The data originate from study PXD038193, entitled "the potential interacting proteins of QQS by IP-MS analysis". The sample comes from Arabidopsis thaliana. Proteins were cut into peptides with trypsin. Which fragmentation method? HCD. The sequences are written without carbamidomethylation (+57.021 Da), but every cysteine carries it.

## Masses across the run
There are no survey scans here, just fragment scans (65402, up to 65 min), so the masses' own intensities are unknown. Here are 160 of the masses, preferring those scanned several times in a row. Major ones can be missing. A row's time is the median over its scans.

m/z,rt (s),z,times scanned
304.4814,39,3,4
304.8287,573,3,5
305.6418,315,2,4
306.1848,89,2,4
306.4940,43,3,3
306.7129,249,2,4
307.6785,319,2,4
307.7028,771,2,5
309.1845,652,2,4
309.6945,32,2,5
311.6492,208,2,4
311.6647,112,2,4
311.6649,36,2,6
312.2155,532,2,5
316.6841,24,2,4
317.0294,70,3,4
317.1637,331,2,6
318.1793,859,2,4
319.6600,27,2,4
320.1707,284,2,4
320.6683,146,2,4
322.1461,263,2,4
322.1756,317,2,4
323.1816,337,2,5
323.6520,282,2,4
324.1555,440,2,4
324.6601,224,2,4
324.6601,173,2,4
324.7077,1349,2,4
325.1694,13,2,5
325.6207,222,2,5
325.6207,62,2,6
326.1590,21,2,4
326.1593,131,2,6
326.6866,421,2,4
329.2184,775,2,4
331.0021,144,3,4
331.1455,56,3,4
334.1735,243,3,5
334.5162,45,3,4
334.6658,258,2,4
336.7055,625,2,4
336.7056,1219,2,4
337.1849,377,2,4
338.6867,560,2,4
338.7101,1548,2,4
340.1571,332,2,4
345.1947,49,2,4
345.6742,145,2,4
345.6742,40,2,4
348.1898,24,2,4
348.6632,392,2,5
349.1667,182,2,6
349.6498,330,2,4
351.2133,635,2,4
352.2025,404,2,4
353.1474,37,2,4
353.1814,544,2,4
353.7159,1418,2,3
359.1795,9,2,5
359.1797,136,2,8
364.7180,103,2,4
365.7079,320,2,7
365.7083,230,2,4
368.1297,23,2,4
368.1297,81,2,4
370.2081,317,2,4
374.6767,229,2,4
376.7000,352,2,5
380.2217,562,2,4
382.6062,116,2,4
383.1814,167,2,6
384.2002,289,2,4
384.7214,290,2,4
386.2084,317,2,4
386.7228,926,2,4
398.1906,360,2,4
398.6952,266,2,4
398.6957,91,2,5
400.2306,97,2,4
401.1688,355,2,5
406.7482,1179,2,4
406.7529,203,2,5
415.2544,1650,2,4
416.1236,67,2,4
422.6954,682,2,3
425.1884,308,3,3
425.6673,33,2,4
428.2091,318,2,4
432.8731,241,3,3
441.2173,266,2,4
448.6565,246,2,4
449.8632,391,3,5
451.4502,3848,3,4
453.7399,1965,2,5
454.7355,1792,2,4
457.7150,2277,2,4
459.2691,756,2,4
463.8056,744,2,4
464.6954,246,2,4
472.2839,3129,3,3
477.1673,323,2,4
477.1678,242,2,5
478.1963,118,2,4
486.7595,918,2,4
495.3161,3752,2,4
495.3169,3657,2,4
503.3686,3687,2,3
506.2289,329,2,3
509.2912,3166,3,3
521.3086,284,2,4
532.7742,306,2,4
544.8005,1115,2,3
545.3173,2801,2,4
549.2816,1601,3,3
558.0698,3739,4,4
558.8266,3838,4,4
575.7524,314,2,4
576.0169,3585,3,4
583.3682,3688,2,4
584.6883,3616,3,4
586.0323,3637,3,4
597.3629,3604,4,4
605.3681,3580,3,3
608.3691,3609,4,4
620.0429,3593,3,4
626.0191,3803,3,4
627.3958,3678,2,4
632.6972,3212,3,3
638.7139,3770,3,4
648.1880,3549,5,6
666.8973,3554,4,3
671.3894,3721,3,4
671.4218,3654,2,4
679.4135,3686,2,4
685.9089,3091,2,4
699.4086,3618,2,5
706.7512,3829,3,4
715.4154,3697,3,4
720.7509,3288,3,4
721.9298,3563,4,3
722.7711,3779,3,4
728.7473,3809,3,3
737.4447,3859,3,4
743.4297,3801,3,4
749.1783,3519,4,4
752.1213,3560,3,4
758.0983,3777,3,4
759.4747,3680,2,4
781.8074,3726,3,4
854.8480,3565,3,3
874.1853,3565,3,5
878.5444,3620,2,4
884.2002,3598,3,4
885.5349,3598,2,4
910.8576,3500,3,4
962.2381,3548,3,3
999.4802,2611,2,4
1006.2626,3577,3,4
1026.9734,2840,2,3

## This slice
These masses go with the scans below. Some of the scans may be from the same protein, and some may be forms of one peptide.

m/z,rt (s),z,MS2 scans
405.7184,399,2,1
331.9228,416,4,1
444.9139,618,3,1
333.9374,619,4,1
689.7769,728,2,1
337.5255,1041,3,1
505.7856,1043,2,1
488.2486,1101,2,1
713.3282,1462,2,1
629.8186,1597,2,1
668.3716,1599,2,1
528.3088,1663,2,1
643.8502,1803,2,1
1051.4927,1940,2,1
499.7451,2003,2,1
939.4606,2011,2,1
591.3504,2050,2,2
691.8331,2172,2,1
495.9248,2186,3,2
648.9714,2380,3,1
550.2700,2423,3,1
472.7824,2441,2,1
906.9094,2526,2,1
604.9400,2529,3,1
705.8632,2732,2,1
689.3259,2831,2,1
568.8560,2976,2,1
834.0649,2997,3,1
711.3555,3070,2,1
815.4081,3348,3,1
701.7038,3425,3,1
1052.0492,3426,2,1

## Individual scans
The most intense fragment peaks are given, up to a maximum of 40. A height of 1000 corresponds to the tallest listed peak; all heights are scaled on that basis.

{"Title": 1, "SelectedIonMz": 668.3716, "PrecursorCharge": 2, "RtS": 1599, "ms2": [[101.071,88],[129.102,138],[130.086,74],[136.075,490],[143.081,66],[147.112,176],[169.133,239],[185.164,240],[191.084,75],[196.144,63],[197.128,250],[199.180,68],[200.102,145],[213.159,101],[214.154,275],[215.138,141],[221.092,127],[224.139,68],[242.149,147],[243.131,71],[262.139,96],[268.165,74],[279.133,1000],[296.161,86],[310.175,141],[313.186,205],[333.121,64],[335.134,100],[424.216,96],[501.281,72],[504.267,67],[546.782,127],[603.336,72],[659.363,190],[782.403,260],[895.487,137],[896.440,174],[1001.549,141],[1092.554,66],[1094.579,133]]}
Annotation: 147.11 = y1; 310.18 = y2; 782.40 = y8; 895.49 = y9; 1094.58 = y11; 242.15 = b2; 313.19 = b3; 129.10 = y1-H2O; 130.09 = y1-NH3; 224.14 = b2-H2O; 296.16 = b3-NH3; 424.22 = b4-NH3; 101.07 = a1; 214.15 = a2; 659.36 = precursor-H2O²⁺; 200.10 = internal AQ; 136.08 = Imm-Y
Assignment: QLAQLGSATGVYK
Confidence in the match: probable
Source protein: Retinal-binding protein (TOPTELOMERE.1, F4K7W6)

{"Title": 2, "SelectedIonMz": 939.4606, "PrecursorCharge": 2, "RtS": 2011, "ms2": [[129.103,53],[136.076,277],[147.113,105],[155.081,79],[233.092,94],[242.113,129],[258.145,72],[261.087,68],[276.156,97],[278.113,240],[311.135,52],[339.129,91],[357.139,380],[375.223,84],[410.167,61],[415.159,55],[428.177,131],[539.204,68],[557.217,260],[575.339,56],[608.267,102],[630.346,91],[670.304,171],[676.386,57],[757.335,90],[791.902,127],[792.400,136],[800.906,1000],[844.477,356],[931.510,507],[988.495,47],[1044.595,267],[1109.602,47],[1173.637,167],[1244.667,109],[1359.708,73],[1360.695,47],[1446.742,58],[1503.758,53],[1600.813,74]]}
Annotation: 147.11 = y1; 276.16 = y2; 375.22 = y3; 575.34 = y5; 676.39 = y6; 844.48 = y8; 931.51 = y9; 1044.60 = y10; 1173.64 = y11; 1244.67 = y12; 1359.71 = y13; 1446.74 = y14; 1503.76 = y15; 1600.81 = y16; 800.91 = y16²⁺; 278.11 = b2; 129.10 = y1-H2O; 258.15 = y2-H2O; 791.90 = y16-H2O²⁺; 792.40 = y16-NH3²⁺; 261.09 = b2-NH3; 415.16 = b4-NH3; 155.08 = internal PG; 242.11 = internal PGS; 357.14 = internal PGSD; 428.18 = internal PGSDA; 557.22 = internal PGSDAE; 136.08 = Imm-Y
Assignment: YNPGSDAEISPATSLVEK
Confidence in the match: secure
Source protein: 1-aminocyclopropane-1-carboxylate oxidase 2 (ACO2, Q41931)

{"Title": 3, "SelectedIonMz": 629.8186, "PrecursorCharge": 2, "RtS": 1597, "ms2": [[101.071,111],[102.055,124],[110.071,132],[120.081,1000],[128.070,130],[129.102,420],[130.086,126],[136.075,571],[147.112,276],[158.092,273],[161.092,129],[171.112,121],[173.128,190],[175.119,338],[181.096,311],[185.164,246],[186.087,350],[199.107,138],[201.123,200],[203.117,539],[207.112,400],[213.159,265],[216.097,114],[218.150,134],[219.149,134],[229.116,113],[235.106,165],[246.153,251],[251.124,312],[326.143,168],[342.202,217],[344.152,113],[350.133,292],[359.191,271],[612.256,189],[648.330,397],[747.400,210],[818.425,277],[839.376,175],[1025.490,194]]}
Annotation: 161.09 = y2; 359.19 = y4; 186.09 = b2; 344.15 = b4; 326.14 = b4-H2O; 158.09 = a2; 102.06 = Imm-E
Assignment: NASAVTELNPTAA
Confidence in the match: favoured
Source protein: 1-aminocyclopropane-1-carboxylate oxidase 2 (ACO2, Q41931), if the peptide is right

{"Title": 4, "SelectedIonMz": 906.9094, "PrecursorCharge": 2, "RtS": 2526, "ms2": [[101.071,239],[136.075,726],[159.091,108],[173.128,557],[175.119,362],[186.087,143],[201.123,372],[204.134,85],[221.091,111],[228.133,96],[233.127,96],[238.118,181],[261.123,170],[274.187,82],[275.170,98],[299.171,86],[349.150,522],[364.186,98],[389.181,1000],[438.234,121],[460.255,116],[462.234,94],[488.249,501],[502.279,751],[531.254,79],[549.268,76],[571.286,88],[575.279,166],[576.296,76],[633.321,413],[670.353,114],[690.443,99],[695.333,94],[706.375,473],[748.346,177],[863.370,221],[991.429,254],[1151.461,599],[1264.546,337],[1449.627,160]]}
Annotation: 175.12 = y1; 274.19 = y2; 502.28 = y4; 633.32 = y5; 748.35 = y6; 863.37 = y7; 991.43 = y8; 1151.46 = y9; 1264.55 = y10; 1449.63 = y12; 201.12 = b2; 364.19 = b3; 549.27 = b5; 531.25 = b5-H2O; 173.13 = a2; 186.09 = internal GQ; 221.09 = internal YG; 299.17 = internal GQL; 349.15 = internal YGQ; 462.23 = internal IYGQ; 101.07 = Imm-Q; 136.08 = Imm-Y
Assignment: SIYGQLCQDDMPMVR
Confidence in the match: secure
Source protein: Serine/threonine-protein phosphatase 2A 65 kDa regulatory subunit A gamma isoform (PP2AA3, Q38951)

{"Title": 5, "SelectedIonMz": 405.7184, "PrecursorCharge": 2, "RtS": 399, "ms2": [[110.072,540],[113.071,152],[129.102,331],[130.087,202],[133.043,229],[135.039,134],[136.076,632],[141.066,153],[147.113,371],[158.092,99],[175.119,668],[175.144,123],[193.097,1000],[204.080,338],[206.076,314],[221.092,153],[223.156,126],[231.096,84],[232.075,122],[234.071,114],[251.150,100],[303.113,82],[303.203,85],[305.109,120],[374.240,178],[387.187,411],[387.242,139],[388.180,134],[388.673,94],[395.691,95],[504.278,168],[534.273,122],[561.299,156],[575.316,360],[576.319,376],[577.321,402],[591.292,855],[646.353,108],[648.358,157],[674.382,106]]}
Annotation: 147.11 = y1; 576.32 = y5; 129.10 = y1-H2O; 130.09 = y1-NH3; 110.07 = Imm-H
Assignment: HPQVMAK
Confidence in the match: probable
Source protein: Alkane hydroxylase MAH1 (CYP96A15, Q9FVS9)

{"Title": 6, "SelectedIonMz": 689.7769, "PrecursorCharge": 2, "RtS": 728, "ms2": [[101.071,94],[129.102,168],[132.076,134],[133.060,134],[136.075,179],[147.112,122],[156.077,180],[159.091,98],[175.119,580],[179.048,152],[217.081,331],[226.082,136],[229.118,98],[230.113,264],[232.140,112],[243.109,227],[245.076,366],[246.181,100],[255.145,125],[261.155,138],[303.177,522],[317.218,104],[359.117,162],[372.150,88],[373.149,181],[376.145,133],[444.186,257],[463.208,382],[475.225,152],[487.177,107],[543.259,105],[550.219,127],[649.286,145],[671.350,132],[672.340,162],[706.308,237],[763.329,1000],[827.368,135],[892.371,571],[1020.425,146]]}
Annotation: 175.12 = y1; 303.18 = y2; 463.21 = y3; 649.29 = y4; 706.31 = y5; 763.33 = y6; 892.37 = y7; 1020.43 = y8; 245.08 = b2; 359.12 = b3; 487.18 = b4; 217.08 = a2; 243.11 = internal NQ; 372.15 = internal ENQ; 101.07 = Imm-Q; 159.09 = Imm-W
Assignment: DENQEGGWCQR
Confidence in the match: secure
Source protein: Similarity to transcription regulator (Q9FK48)

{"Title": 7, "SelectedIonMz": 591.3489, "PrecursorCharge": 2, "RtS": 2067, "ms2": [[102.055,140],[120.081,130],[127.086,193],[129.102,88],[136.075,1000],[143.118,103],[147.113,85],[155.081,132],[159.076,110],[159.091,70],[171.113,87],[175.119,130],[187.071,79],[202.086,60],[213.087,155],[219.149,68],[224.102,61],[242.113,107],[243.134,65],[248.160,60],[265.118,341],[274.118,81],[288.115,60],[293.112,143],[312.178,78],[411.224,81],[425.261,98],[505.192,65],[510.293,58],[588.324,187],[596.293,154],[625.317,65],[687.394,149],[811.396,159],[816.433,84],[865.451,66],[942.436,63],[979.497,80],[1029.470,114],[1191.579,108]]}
Annotation: -
Assignment: unidentified
Some peaks fit a peptide that may have been co-isolated: GPSMWDVYTK/2 at m/z 592.28, with 147.11 = y1; 155.08 = b2; 242.11 = b3; 248.16 = y2; 411.22 = y3; 510.29 = y4; 625.32 = y5; 811.40 = y6; 942.44 = y7; 1029.47 = y8

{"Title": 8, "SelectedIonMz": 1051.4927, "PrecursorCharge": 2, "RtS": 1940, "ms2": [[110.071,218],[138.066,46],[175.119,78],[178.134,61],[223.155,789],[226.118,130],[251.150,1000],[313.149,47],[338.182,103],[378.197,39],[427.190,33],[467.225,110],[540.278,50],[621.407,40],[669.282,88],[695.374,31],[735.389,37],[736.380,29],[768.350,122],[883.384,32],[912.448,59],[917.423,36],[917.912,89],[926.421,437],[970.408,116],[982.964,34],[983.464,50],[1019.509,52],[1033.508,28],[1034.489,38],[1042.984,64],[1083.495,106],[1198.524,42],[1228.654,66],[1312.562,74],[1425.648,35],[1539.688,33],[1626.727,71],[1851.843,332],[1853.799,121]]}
Annotation: 175.12 = y1; 338.18 = y2; 467.23 = y3; 669.28 = y5; 768.35 = y6; 883.38 = y7; 970.41 = y8; 1083.50 = y9; 1198.52 = y10; 1312.56 = y11; 1425.65 = y12; 1539.69 = y13; 1626.73 = y14; 1851.84 = y16; 926.42 = y16²⁺; 982.96 = y17²⁺; 251.15 = b2; 917.42 = y16-H2O²⁺; 917.91 = y16-NH3²⁺; 223.16 = a2; 1042.98 = precursor-NH3²⁺; 226.12 = internal PQ; 313.15 = internal PQS; 427.19 = internal PQSN; 540.28 = internal PQSNL; 110.07 = Imm-H; 983.46 = y17²⁺ M+1
Assignment: HLPQSNLNDISDVSDEYR
Confidence in the match: secure
Source protein: 1-aminocyclopropane-1-carboxylate oxidase 2 (ACO2, Q41931)

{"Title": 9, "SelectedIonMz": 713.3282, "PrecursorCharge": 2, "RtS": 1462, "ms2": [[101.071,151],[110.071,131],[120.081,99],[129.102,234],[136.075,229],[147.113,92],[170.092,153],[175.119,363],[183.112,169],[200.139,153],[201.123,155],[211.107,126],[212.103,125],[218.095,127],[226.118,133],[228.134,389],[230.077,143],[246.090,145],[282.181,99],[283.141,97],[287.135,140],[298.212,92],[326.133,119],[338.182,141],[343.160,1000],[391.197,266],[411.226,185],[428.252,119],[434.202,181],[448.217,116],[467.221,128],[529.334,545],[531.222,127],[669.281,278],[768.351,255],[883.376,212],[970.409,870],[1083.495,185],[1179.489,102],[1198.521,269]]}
Relative to scan 8, this peptide measures about 676.33 Da lighter. The peaks in common include scan 8's y2, y3, y5, y6, y7, y8, y9 and y10.
Annotation: 175.12 = y1; 338.18 = y2; 467.22 = y3; 669.28 = y5; 768.35 = y6; 883.38 = y7; 970.41 = y8; 1083.50 = y9; 1198.52 = y10; 228.13 = b2; 343.16 = b3; 211.11 = b2-NH3; 326.13 = b3-NH3; 200.14 = a2; 183.11 = internal IS-H2O; 201.12 = internal IS; 230.08 = internal ND; 136.08 = Imm-Y
Assignment: LNDISDVSDEYR
Confidence in the match: secure
Source protein: 1-aminocyclopropane-1-carboxylate oxidase 2 (ACO2, Q41931)

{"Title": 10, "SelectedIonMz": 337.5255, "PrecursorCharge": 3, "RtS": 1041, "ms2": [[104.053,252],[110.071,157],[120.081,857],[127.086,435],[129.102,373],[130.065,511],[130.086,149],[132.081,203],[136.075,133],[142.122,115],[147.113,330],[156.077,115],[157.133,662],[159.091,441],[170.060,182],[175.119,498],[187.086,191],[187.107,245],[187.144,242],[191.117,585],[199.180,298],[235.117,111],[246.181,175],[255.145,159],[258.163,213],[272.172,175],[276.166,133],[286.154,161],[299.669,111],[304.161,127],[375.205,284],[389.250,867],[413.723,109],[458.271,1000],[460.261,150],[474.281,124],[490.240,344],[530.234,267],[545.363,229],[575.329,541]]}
Annotation: 147.11 = y1; 299.67 = y5²⁺; 413.72 = y7²⁺; 129.10 = y1-H2O; 130.09 = y1-NH3; 157.13 = a2; 110.07 = Imm-H
Assignment: ALLDHISNK
Confidence in the match: probable
Source protein: Protein PIR (PIR, Q5S2C3)

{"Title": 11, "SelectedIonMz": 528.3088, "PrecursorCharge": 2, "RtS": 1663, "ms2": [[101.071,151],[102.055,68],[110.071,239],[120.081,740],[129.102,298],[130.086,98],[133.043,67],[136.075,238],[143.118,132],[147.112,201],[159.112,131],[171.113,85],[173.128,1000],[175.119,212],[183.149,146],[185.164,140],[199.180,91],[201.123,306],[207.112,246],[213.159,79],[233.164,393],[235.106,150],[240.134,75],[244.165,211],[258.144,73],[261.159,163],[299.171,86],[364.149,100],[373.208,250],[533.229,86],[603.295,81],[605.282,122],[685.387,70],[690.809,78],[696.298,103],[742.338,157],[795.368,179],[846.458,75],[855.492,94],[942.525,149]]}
Annotation: 147.11 = y1; 244.17 = y2; 685.39 = y6; 855.49 = y8; 942.53 = y9; 201.12 = b2; 258.14 = b3; 129.10 = y1-H2O; 130.09 = y1-NH3; 240.13 = b3-H2O; 173.13 = a2; 299.17 = internal GLQ; 101.07 = Imm-Q; 102.06 = Imm-E
Assignment: ISGLQEALPK
Confidence in the match: secure
Source protein: Protein PIR (PIR, Q5S2C3)

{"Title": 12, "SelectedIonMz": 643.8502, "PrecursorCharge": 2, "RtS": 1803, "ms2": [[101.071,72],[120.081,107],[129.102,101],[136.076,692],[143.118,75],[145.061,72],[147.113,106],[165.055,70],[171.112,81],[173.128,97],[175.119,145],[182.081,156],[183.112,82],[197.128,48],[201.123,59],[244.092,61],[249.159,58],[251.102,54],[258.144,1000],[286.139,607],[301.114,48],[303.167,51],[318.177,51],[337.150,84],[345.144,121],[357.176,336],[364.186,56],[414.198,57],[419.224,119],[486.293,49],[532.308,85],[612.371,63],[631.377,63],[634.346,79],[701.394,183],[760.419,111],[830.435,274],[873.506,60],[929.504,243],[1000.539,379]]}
Annotation: 147.11 = y1; 318.18 = y3; 419.22 = y4; 532.31 = y5; 631.38 = y6; 760.42 = y7; 873.51 = y8; 171.11 = b2; 286.14 = b3; 414.20 = b4; 129.10 = y1-H2O; 143.12 = a2; 258.14 = a3; 301.11 = internal GDQ; 357.18 = internal DQL; 101.07 = Imm-Q
Assignment: LGDQLEVITNGK
Confidence in the match: secure
Source protein: 1-aminocyclopropane-1-carboxylate oxidase 2 (ACO2, Q41931) (or a close relative)

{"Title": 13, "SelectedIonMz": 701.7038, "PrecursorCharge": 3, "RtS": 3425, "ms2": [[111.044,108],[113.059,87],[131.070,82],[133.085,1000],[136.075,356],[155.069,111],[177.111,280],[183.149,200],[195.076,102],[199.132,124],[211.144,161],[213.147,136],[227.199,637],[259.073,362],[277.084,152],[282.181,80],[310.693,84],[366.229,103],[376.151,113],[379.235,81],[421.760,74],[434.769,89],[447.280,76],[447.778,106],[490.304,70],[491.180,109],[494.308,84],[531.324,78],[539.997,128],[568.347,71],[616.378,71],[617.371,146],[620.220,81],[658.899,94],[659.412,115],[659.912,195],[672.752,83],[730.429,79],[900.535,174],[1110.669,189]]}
Annotation: 730.43 = y6; 900.54 = y8; 1110.67 = y10; 277.08 = b2; 376.15 = b3; 491.18 = b4; 620.22 = b5; 259.07 = b2-H2O; 282.18 = internal PIA; 136.08 = Imm-Y
Assignment: (ac)-SM(ox)VDEPLYPIAVLIDELK
Confidence in the match: probable
Source protein: Serine/threonine-protein phosphatase 2A 65 kDa regulatory subunit A gamma isoform (PP2AA3, Q38951)

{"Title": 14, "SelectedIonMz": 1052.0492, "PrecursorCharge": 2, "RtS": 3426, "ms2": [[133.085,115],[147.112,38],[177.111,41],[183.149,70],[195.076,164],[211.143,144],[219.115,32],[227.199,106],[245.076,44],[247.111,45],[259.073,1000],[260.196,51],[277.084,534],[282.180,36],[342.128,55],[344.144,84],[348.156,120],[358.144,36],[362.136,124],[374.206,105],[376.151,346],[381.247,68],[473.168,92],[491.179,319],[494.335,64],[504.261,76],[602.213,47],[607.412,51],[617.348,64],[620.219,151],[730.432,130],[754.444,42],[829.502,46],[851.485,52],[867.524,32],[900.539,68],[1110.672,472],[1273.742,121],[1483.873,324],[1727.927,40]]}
The same neutral mass as scan 13, at another charge and at about the same time. Recurring here: that scan's b2, b3, b4, b5, y6, y8 and y10.
Annotation: 147.11 = y1; 260.20 = y2; 504.26 = y4; 617.35 = y5; 730.43 = y6; 829.50 = y7; 900.54 = y8; 1110.67 = y10; 1273.74 = y11; 1483.87 = y13; 1727.93 = y15; 277.08 = b2; 376.15 = b3; 491.18 = b4; 620.22 = b5; 259.07 = b2-H2O; 358.14 = b3-H2O; 473.17 = b4-H2O; 602.21 = b5-H2O; 348.16 = a3; 183.15 = internal PL-CO; 211.14 = internal PL; 219.12 = internal M(ox)V-CO; 245.08 = internal DE; 247.11 = internal M(ox)V; 282.18 = internal PIA; 342.13 = internal DEP; 344.14 = internal VDE; 362.14 = internal M(ox)VD; 374.21 = internal PLY; 381.25 = internal PIAV; 494.34 = internal PIAVL; 607.41 = internal PIAVLI
Assignment: (ac)-SM(ox)VDEPLYPIAVLIDELK
Confidence in the match: secure
Source protein: Serine/threonine-protein phosphatase 2A 65 kDa regulatory subunit A gamma isoform (PP2AA3, Q38951)

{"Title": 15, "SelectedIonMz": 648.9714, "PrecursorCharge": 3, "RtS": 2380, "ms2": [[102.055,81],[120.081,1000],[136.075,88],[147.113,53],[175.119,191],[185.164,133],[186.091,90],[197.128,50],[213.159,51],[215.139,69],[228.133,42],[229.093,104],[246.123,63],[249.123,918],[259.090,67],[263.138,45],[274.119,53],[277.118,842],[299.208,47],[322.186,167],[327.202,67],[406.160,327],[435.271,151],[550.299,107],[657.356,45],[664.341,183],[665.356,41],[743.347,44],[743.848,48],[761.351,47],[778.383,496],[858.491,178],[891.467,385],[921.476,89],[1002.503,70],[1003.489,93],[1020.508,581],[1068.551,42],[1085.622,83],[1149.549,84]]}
Annotation: -
Assignment: unidentified

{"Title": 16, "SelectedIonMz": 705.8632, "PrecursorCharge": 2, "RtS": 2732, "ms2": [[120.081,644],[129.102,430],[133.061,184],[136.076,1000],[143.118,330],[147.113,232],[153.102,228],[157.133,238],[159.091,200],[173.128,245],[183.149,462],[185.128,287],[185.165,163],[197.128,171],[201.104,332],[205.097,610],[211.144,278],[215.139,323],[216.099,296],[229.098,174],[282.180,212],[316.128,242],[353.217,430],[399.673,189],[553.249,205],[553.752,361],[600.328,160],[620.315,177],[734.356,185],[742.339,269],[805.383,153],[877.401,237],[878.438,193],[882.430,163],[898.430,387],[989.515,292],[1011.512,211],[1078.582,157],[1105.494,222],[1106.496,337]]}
Annotation: 147.11 = y1; 742.34 = y6; 898.43 = y8; 1011.51 = y9; 185.13 = b2; 129.10 = y1-H2O; 157.13 = a2; 120.08 = Imm-F
Assignment: LASQLGVGFFDEK
Confidence in the match: favoured
Source protein: Serine/threonine-protein phosphatase 2A 65 kDa regulatory subunit A gamma isoform (PP2AA3, Q38951), if the peptide is right

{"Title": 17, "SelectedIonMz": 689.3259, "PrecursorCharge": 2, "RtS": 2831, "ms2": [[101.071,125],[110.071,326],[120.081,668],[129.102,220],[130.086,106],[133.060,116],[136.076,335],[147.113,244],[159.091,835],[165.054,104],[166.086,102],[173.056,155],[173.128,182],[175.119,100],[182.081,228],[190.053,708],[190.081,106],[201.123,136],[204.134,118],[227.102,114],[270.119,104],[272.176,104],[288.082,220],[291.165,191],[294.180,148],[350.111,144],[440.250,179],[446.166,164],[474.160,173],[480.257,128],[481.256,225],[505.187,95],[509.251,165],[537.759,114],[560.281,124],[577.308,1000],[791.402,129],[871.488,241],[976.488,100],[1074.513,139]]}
Annotation: 270.12 = y2; 480.26 = y4; 577.31 = y5; 791.40 = y7; 173.06 = b2; 288.08 = b3; 474.16 = b4; 560.28 = y5-NH3; 446.17 = a4; 294.18 = internal VPP; 110.07 = Imm-H; 159.09 = Imm-W
Assignment: DGDWIDVPPLNH
Confidence in the match: secure
Source protein: 1-aminocyclopropane-1-carboxylate oxidase 2 (ACO2, Q41931)

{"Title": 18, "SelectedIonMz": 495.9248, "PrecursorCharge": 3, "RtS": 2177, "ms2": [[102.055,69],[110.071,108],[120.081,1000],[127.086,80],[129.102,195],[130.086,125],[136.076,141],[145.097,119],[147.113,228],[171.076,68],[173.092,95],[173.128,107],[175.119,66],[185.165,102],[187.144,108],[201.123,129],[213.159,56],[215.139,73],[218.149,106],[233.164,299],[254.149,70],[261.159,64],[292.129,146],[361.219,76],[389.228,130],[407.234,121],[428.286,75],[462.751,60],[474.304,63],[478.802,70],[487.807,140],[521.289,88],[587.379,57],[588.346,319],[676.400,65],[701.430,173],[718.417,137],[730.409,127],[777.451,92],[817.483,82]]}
Annotation: 147.11 = y1; 218.15 = y2; 428.29 = y4; 676.40 = y6; 407.23 = y7²⁺; 521.29 = y9²⁺; 129.10 = y1-H2O; 130.09 = y1-NH3; 201.12 = y2-NH3; 462.75 = y8-H2O²⁺; 102.06 = a1; 185.17 = internal LV-CO; 213.16 = internal LV; 110.07 = Imm-H; 120.08 = Imm-F
Assignment: ESDLVEHFTPLAK
Confidence in the match: secure
Source protein: Serine/threonine-protein phosphatase 2A 65 kDa regulatory subunit A gamma isoform (PP2AA3, Q38951)
Probably co-isolated: SGFINLVSR/2 at m/z 496.78, with 175.12 = y1; 292.13 = b3; 361.22 = y3; 474.30 = y4; 588.35 = y5; 701.43 = y6

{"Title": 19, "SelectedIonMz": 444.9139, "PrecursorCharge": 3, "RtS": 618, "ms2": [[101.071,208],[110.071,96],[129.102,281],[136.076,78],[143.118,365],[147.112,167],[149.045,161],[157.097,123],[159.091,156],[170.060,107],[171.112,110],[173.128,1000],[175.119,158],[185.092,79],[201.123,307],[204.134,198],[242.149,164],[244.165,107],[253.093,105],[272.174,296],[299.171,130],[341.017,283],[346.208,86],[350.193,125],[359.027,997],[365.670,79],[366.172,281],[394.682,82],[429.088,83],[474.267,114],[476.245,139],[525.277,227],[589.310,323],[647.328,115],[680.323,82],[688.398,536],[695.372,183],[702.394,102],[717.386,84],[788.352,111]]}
Annotation: 147.11 = y1; 525.28 = y5; 185.09 = b2; 695.37 = b7; 129.10 = y1-H2O; 157.10 = a2; 110.07 = Imm-H
Assignment: SPAKPDVLPSGHK
Confidence in the match: probable
Source protein: Alkane hydroxylase MAH1 (CYP96A15, Q9FVS9)

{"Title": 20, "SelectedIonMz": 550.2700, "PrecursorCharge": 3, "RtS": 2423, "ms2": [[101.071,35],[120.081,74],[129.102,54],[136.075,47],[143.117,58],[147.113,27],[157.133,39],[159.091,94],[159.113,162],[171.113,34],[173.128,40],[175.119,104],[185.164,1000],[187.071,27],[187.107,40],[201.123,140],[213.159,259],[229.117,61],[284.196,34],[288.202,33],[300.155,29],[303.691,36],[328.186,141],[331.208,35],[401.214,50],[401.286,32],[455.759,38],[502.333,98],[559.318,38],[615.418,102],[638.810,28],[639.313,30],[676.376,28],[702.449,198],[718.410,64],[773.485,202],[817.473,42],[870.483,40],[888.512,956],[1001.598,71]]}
Annotation: 175.12 = y1; 401.21 = y3; 676.38 = y5; 638.81 = y11²⁺; 187.11 = b2; 159.11 = a2; 120.08 = Imm-F; 159.09 = Imm-W; 639.31 = y11²⁺ M+1
Assignment: SVWGEDALDFKPER
Confidence in the match: probable
Source protein: Alkane hydroxylase MAH1 (CYP96A15, Q9FVS9)

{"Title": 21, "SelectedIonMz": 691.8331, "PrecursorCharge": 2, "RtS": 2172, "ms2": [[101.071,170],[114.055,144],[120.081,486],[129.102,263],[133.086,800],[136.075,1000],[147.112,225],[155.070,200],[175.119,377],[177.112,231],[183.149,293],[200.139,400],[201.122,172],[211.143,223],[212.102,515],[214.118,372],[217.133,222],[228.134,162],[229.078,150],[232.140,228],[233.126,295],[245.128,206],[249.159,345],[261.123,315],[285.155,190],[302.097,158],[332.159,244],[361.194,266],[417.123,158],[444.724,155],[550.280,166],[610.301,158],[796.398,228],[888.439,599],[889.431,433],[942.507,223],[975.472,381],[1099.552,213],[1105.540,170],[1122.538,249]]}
Annotation: 175.12 = y1; 888.44 = y8; 444.72 = y8²⁺; 975.47 = y9; 1122.54 = y10; 610.30 = y11²⁺; 261.12 = b2; 233.13 = a2; 332.16 = internal PFS; 120.08 = Imm-F; 136.08 = Imm-Y
Assignment: YPFSPLSDDVSR
Confidence in the match: probable
Source protein: Retinal-binding protein (TOPTELOMERE.1, F4K7W6)

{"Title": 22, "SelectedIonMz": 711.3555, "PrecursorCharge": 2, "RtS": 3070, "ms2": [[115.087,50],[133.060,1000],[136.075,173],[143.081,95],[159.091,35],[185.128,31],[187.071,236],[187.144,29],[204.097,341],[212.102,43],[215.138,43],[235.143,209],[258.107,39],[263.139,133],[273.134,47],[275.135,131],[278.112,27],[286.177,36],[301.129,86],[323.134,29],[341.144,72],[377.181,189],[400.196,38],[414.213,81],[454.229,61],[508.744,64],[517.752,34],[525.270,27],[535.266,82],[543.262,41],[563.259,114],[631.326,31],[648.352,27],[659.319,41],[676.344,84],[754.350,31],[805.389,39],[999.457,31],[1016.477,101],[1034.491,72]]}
Annotation: -
Assignment: unassigned

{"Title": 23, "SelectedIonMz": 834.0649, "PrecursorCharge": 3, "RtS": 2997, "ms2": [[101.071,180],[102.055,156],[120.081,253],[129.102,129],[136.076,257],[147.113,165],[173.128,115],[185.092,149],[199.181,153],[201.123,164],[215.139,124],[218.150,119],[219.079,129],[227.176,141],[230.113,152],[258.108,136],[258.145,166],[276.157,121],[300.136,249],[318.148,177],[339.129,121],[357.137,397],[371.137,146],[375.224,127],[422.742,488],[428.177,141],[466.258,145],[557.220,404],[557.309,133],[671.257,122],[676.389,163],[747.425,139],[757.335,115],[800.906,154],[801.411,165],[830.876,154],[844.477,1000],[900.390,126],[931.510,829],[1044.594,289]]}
Compared with scan 2, the neutral mass is about 622.27 Da heavier. Recurring here: that scan's y1, y2, y3, y6, y8, y9, y10 and y16²⁺. Shifted by that mass: scan 2's b2 to 900.39 (b8 here).
Annotation: 147.11 = y1; 276.16 = y2; 375.22 = y3; 676.39 = y6; 747.43 = y7; 844.48 = y8; 422.74 = y8²⁺; 931.51 = y9; 466.26 = y9²⁺; 1044.59 = y10; 800.91 = y16²⁺; 219.08 = b2; 318.15 = b3; 900.39 = b8; 129.10 = y1-H2O; 258.15 = y2-H2O; 300.14 = b3-H2O; 173.13 = internal IS-CO; 185.09 = internal SP; 201.12 = internal IS; 357.14 = internal PGSD; 428.18 = internal PGSDA; 557.22 = internal PGSDAE; 102.06 = Imm-E; 120.08 = Imm-F; 136.08 = Imm-Y; 801.41 = y16²⁺ M+1
Assignment: MSVASFYNPGSDAEISPATSLVEK
Confidence in the match: probable
Source protein: 1-aminocyclopropane-1-carboxylate oxidase 2 (ACO2, Q41931)

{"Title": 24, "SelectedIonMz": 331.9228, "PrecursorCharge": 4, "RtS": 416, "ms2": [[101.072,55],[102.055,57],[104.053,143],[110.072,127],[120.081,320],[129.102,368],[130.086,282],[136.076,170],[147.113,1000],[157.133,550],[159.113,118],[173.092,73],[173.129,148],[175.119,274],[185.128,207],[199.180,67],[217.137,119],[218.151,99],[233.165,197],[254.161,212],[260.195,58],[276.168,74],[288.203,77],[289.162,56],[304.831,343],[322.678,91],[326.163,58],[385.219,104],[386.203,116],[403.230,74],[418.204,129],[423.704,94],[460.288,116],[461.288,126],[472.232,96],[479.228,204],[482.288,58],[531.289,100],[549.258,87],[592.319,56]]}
Annotation: 175.12 = y1; 322.68 = y5²⁺; 423.70 = y7²⁺; 472.23 = y8²⁺; 254.16 = b2; 101.07 = Imm-Q; 102.06 = Imm-E
Assignment: RPQPSDSERPR
Confidence in the match: favoured
Source protein: Similarity to transcription regulator (Q9FK48), if the peptide is right

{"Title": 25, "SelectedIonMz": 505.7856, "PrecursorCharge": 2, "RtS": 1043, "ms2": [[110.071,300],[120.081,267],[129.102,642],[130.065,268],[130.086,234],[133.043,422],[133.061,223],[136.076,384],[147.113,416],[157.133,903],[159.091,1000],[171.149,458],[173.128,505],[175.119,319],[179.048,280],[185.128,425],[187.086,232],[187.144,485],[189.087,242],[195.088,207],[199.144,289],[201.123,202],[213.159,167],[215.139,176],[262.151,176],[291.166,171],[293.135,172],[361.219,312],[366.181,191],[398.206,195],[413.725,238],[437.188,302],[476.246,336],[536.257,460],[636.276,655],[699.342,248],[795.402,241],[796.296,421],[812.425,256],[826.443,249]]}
Annotation: 147.11 = y1; 826.44 = y7; 413.73 = y7²⁺; 185.13 = b2; 129.10 = y1-H2O; 130.09 = y1-NH3; 157.13 = a2; 110.07 = Imm-H
Assignment: ALLDHISNK
Confidence in the match: probable
Source protein: Protein PIR (PIR, Q5S2C3)
Probably co-isolated: GHNGAVWCCDVSR/3 at m/z 506.55, with 175.12 = y1; 195.09 = b2; 262.15 = y2; 361.22 = y3; 437.19 = b5; 476.25 = y4; 536.26 = b6; 636.28 = y5

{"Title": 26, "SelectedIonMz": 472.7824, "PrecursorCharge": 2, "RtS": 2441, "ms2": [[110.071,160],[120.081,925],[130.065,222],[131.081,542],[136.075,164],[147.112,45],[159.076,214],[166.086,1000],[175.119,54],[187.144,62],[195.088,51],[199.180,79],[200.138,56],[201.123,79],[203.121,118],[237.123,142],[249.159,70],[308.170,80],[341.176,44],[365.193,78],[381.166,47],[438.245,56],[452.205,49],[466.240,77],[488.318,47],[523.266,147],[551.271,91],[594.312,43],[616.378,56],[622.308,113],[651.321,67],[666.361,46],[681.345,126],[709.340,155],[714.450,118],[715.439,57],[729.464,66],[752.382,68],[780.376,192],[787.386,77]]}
Annotation: 175.12 = y1; 714.45 = y6; 203.12 = a2
Assignment: MVALEIIR
Confidence in the match: probable
Source protein: Alkane hydroxylase MAH1 (CYP96A15, Q9FVS9)

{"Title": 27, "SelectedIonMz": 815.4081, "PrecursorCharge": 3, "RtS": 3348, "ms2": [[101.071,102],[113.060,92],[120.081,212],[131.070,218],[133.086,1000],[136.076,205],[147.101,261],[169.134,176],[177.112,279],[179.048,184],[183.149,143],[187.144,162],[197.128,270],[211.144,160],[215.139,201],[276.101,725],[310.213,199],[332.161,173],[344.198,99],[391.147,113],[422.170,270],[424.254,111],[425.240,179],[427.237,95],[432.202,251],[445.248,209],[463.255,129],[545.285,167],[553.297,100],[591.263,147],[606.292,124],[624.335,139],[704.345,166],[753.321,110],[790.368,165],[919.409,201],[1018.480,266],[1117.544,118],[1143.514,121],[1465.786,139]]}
Annotation: 179.05 = y1; 276.10 = y2; 432.20 = y3; 545.29 = y4; 790.37 = y6; 919.41 = y7; 1018.48 = y8; 1117.54 = y9; 391.15 = b3; 591.26 = b5; 704.35 = b6; 310.21 = internal PIV; 425.24 = internal PIVD; 553.30 = internal PIVDQ; 624.34 = internal PIVDQA; 101.07 = Imm-Q
Assignment: MMQSLIPIVDQAVVENMIRPC
Confidence in the match: secure
Source protein: Serine/threonine-protein phosphatase 2A 65 kDa regulatory subunit A gamma isoform (PP2AA3, Q38951)

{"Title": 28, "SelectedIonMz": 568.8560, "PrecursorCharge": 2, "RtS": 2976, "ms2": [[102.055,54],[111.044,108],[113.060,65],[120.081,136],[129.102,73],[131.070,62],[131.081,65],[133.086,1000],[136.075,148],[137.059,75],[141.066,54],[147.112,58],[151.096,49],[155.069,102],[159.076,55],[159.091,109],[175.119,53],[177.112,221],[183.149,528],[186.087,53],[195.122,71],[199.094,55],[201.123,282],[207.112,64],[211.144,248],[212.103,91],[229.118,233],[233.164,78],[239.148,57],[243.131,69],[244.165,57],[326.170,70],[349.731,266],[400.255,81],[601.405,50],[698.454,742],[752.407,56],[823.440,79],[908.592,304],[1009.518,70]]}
Annotation: 175.12 = y1; 601.41 = y5; 698.45 = y6; 349.73 = y6²⁺; 908.59 = y8; 229.12 = b2; 326.17 = b3; 201.12 = a2; 102.06 = Imm-E
Assignment: VEPIPSILLR
Confidence in the match: secure
Source protein: Alkane hydroxylase MAH1 (CYP96A15, Q9FVS9)

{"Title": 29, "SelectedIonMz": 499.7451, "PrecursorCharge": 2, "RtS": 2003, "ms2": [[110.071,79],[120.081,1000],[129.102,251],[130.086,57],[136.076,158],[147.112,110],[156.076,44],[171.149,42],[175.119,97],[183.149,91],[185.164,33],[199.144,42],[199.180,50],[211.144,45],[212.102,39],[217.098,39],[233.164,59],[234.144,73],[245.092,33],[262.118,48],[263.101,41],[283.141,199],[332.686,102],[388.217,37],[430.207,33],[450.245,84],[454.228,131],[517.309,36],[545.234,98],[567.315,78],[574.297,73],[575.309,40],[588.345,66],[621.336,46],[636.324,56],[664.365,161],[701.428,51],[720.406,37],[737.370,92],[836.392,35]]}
Annotation: 175.12 = y1; 450.25 = y3; 636.32 = y4; 737.37 = y5; 262.12 = b2; 245.09 = b2-NH3; 120.08 = Imm-F
Assignment: FNTWFQR
Confidence in the match: probable
Source protein: Similarity to transcription regulator (Q9FK48)
Probably co-isolated: KYPGGAFDPLGYSK/3 at m/z 500.59, with 147.11 = y1; 234.14 = y2; 454.23 = y4; 567.32 = y5; 574.30 = b6; 664.37 = y6; 836.39 = b8

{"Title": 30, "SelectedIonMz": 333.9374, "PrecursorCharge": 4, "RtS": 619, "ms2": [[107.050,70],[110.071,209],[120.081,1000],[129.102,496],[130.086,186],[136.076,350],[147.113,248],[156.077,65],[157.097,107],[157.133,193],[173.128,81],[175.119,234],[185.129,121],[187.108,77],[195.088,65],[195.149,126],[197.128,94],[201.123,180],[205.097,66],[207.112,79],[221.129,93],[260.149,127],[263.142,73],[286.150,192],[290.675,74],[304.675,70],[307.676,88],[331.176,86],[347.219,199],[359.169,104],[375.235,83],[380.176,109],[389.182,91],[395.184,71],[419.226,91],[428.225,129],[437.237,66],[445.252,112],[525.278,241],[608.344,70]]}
Annotation: 147.11 = y1; 428.23 = y4; 525.28 = y5; 263.14 = y5²⁺; 129.10 = y1-H2O; 130.09 = y1-NH3; 157.10 = a2; 110.07 = Imm-H
Assignment: SPAKPDVLPSGHK
Confidence in the match: probable
Source protein: Alkane hydroxylase MAH1 (CYP96A15, Q9FVS9)

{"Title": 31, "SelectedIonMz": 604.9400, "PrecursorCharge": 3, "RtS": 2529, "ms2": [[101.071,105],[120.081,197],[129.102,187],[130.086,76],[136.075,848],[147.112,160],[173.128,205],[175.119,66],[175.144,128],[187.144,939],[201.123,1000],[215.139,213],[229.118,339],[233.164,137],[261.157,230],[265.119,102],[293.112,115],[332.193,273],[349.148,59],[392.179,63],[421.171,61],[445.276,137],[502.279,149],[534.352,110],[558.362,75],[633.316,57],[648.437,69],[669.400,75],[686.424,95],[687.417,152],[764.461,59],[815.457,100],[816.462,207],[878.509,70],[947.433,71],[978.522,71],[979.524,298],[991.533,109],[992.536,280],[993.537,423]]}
The same neutral mass as scan 4, at another charge and at about the same time. Recurring here: that scan's b2, y1, y4 and y5.
Annotation: 175.12 = y1; 502.28 = y4; 633.32 = y5; 201.12 = b2; 173.13 = a2; 349.15 = internal YGQ; 101.07 = Imm-Q; 136.08 = Imm-Y
Assignment: SIYGQLCQDDMPMVR
Confidence in the match: probable
Source protein: Serine/threonine-protein phosphatase 2A 65 kDa regulatory subunit A gamma isoform (PP2AA3, Q38951)
Probably co-isolated: DLYEQLIANK/2 at m/z 603.82, with 147.11 = y1; 229.12 = b2; 261.16 = y2; 332.19 = y3; 392.18 = b3; 445.28 = y4; 558.36 = y5; 686.42 = y6; 815.46 = y7; 978.52 = y8

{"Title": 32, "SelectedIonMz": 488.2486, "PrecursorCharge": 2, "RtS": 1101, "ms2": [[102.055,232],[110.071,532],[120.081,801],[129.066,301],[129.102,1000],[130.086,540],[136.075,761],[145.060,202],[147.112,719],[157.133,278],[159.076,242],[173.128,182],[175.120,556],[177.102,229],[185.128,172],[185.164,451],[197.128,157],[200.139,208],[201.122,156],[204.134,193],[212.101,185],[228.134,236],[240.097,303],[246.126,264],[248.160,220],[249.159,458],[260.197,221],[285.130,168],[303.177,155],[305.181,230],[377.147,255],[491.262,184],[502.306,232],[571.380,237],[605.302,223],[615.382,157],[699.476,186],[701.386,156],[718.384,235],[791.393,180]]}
Annotation: 147.11 = y1; 248.16 = y2; 305.18 = y3; 491.26 = y4; 605.30 = y5; 718.38 = y6; 129.10 = y1-H2O; 130.09 = y1-NH3; 240.10 = b2-H2O; 102.06 = a1
Assignment: EQLNWGTK
Confidence in the match: probable
Source protein: Protein PIR (PIR, Q5S2C3)

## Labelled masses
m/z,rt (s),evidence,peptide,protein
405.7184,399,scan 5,HPQVMAK,CYP96A15
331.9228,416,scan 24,RPQPSDSERPR (uncertain),"Similarity to transcription regulator (Q9FK48), if the peptide is right"
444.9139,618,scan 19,SPAKPDVLPSGHK,CYP96A15
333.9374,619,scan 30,SPAKPDVLPSGHK,CYP96A15
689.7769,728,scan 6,DENQEGGWCQR,Similarity to transcription regulator (Q9FK48)
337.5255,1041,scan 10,ALLDHISNK,PIR
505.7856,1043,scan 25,ALLDHISNK,PIR
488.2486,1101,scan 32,EQLNWGTK,PIR
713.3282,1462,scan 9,LNDISDVSDEYR,ACO2
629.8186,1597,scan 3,NASAVTELNPTAA (uncertain),"ACO2, if the peptide is right"
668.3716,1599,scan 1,QLAQLGSATGVYK,TOPTELOMERE.1
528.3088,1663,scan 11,ISGLQEALPK,PIR
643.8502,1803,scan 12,LGDQLEVITNGK,ACO2 (or a close relative)
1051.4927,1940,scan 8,HLPQSNLNDISDVSDEYR,ACO2
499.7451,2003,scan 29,FNTWFQR,Similarity to transcription regulator (Q9FK48)
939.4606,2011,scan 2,YNPGSDAEISPATSLVEK,ACO2
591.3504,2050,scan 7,no label,-
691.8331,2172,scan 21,YPFSPLSDDVSR,TOPTELOMERE.1
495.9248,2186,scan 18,ESDLVEHFTPLAK,PP2AA3
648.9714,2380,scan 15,no label,-
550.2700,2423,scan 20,SVWGEDALDFKPER,CYP96A15
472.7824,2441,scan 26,MVALEIIR,CYP96A15
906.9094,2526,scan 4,SIYGQLCQDDMPMVR,PP2AA3
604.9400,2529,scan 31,SIYGQLCQDDMPMVR,PP2AA3
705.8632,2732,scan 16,LASQLGVGFFDEK (uncertain),"PP2AA3, if the peptide is right"
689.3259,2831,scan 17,DGDWIDVPPLNH,ACO2
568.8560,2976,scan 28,VEPIPSILLR,CYP96A15
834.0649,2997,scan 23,MSVASFYNPGSDAEISPATSLVEK,ACO2
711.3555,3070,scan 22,no label,-
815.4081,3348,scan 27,MMQSLIPIVDQAVVENMIRPC,PP2AA3
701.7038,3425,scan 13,(ac)-SM(ox)VDEPLYPIAVLIDELK,PP2AA3
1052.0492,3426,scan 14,(ac)-SM(ox)VDEPLYPIAVLIDELK,PP2AA3

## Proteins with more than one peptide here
- Scans 1 and 21: 2 peptides of Retinal-binding protein (TOPTELOMERE.1, F4K7W6). These scans cover residues 22-33 and 196-208 of its 479 residues.
- Scans 2, 8, 9, 12, 17 and 23: 6 peptides of 1-aminocyclopropane-1-carboxylate oxidase 2 (ACO2, Q41931). These scans cover residues 97-114, 203-214, 220-231 and 248-271 of its 320 residues. 1 of the peptides could also come from a close relative. Scan 3 may belong here too.
- Scans 4, 13, 14, 18, 27 and 31: 4 peptides of Serine/threonine-protein phosphatase 2A 65 kDa regulatory subunit A gamma isoform (PP2AA3, Q38951). These scans cover residues 2-19, 119-131, 166-180 and 537-557 of its 587 residues. Scan 16 may belong here too.
- Scans 5, 19, 20, 26, 28 and 30: 5 peptides of Alkane hydroxylase MAH1 (CYP96A15, Q9FVS9). These scans cover residues 328-334, 374-386, 405-418, 456-463 and 475-484 of its 497 residues.
- Scans 6 and 29: 2 peptides of Similarity to transcription regulator (Q9FK48). These scans cover residues 829-835 and 861-871 of its 889 residues. Scan 24 may belong here too.
- Scans 10, 11, 25 and 32: 3 peptides of Protein PIR (PIR, Q5S2C3). These scans cover residues 941-949, 957-966 and 986-993 of its 1282 residues.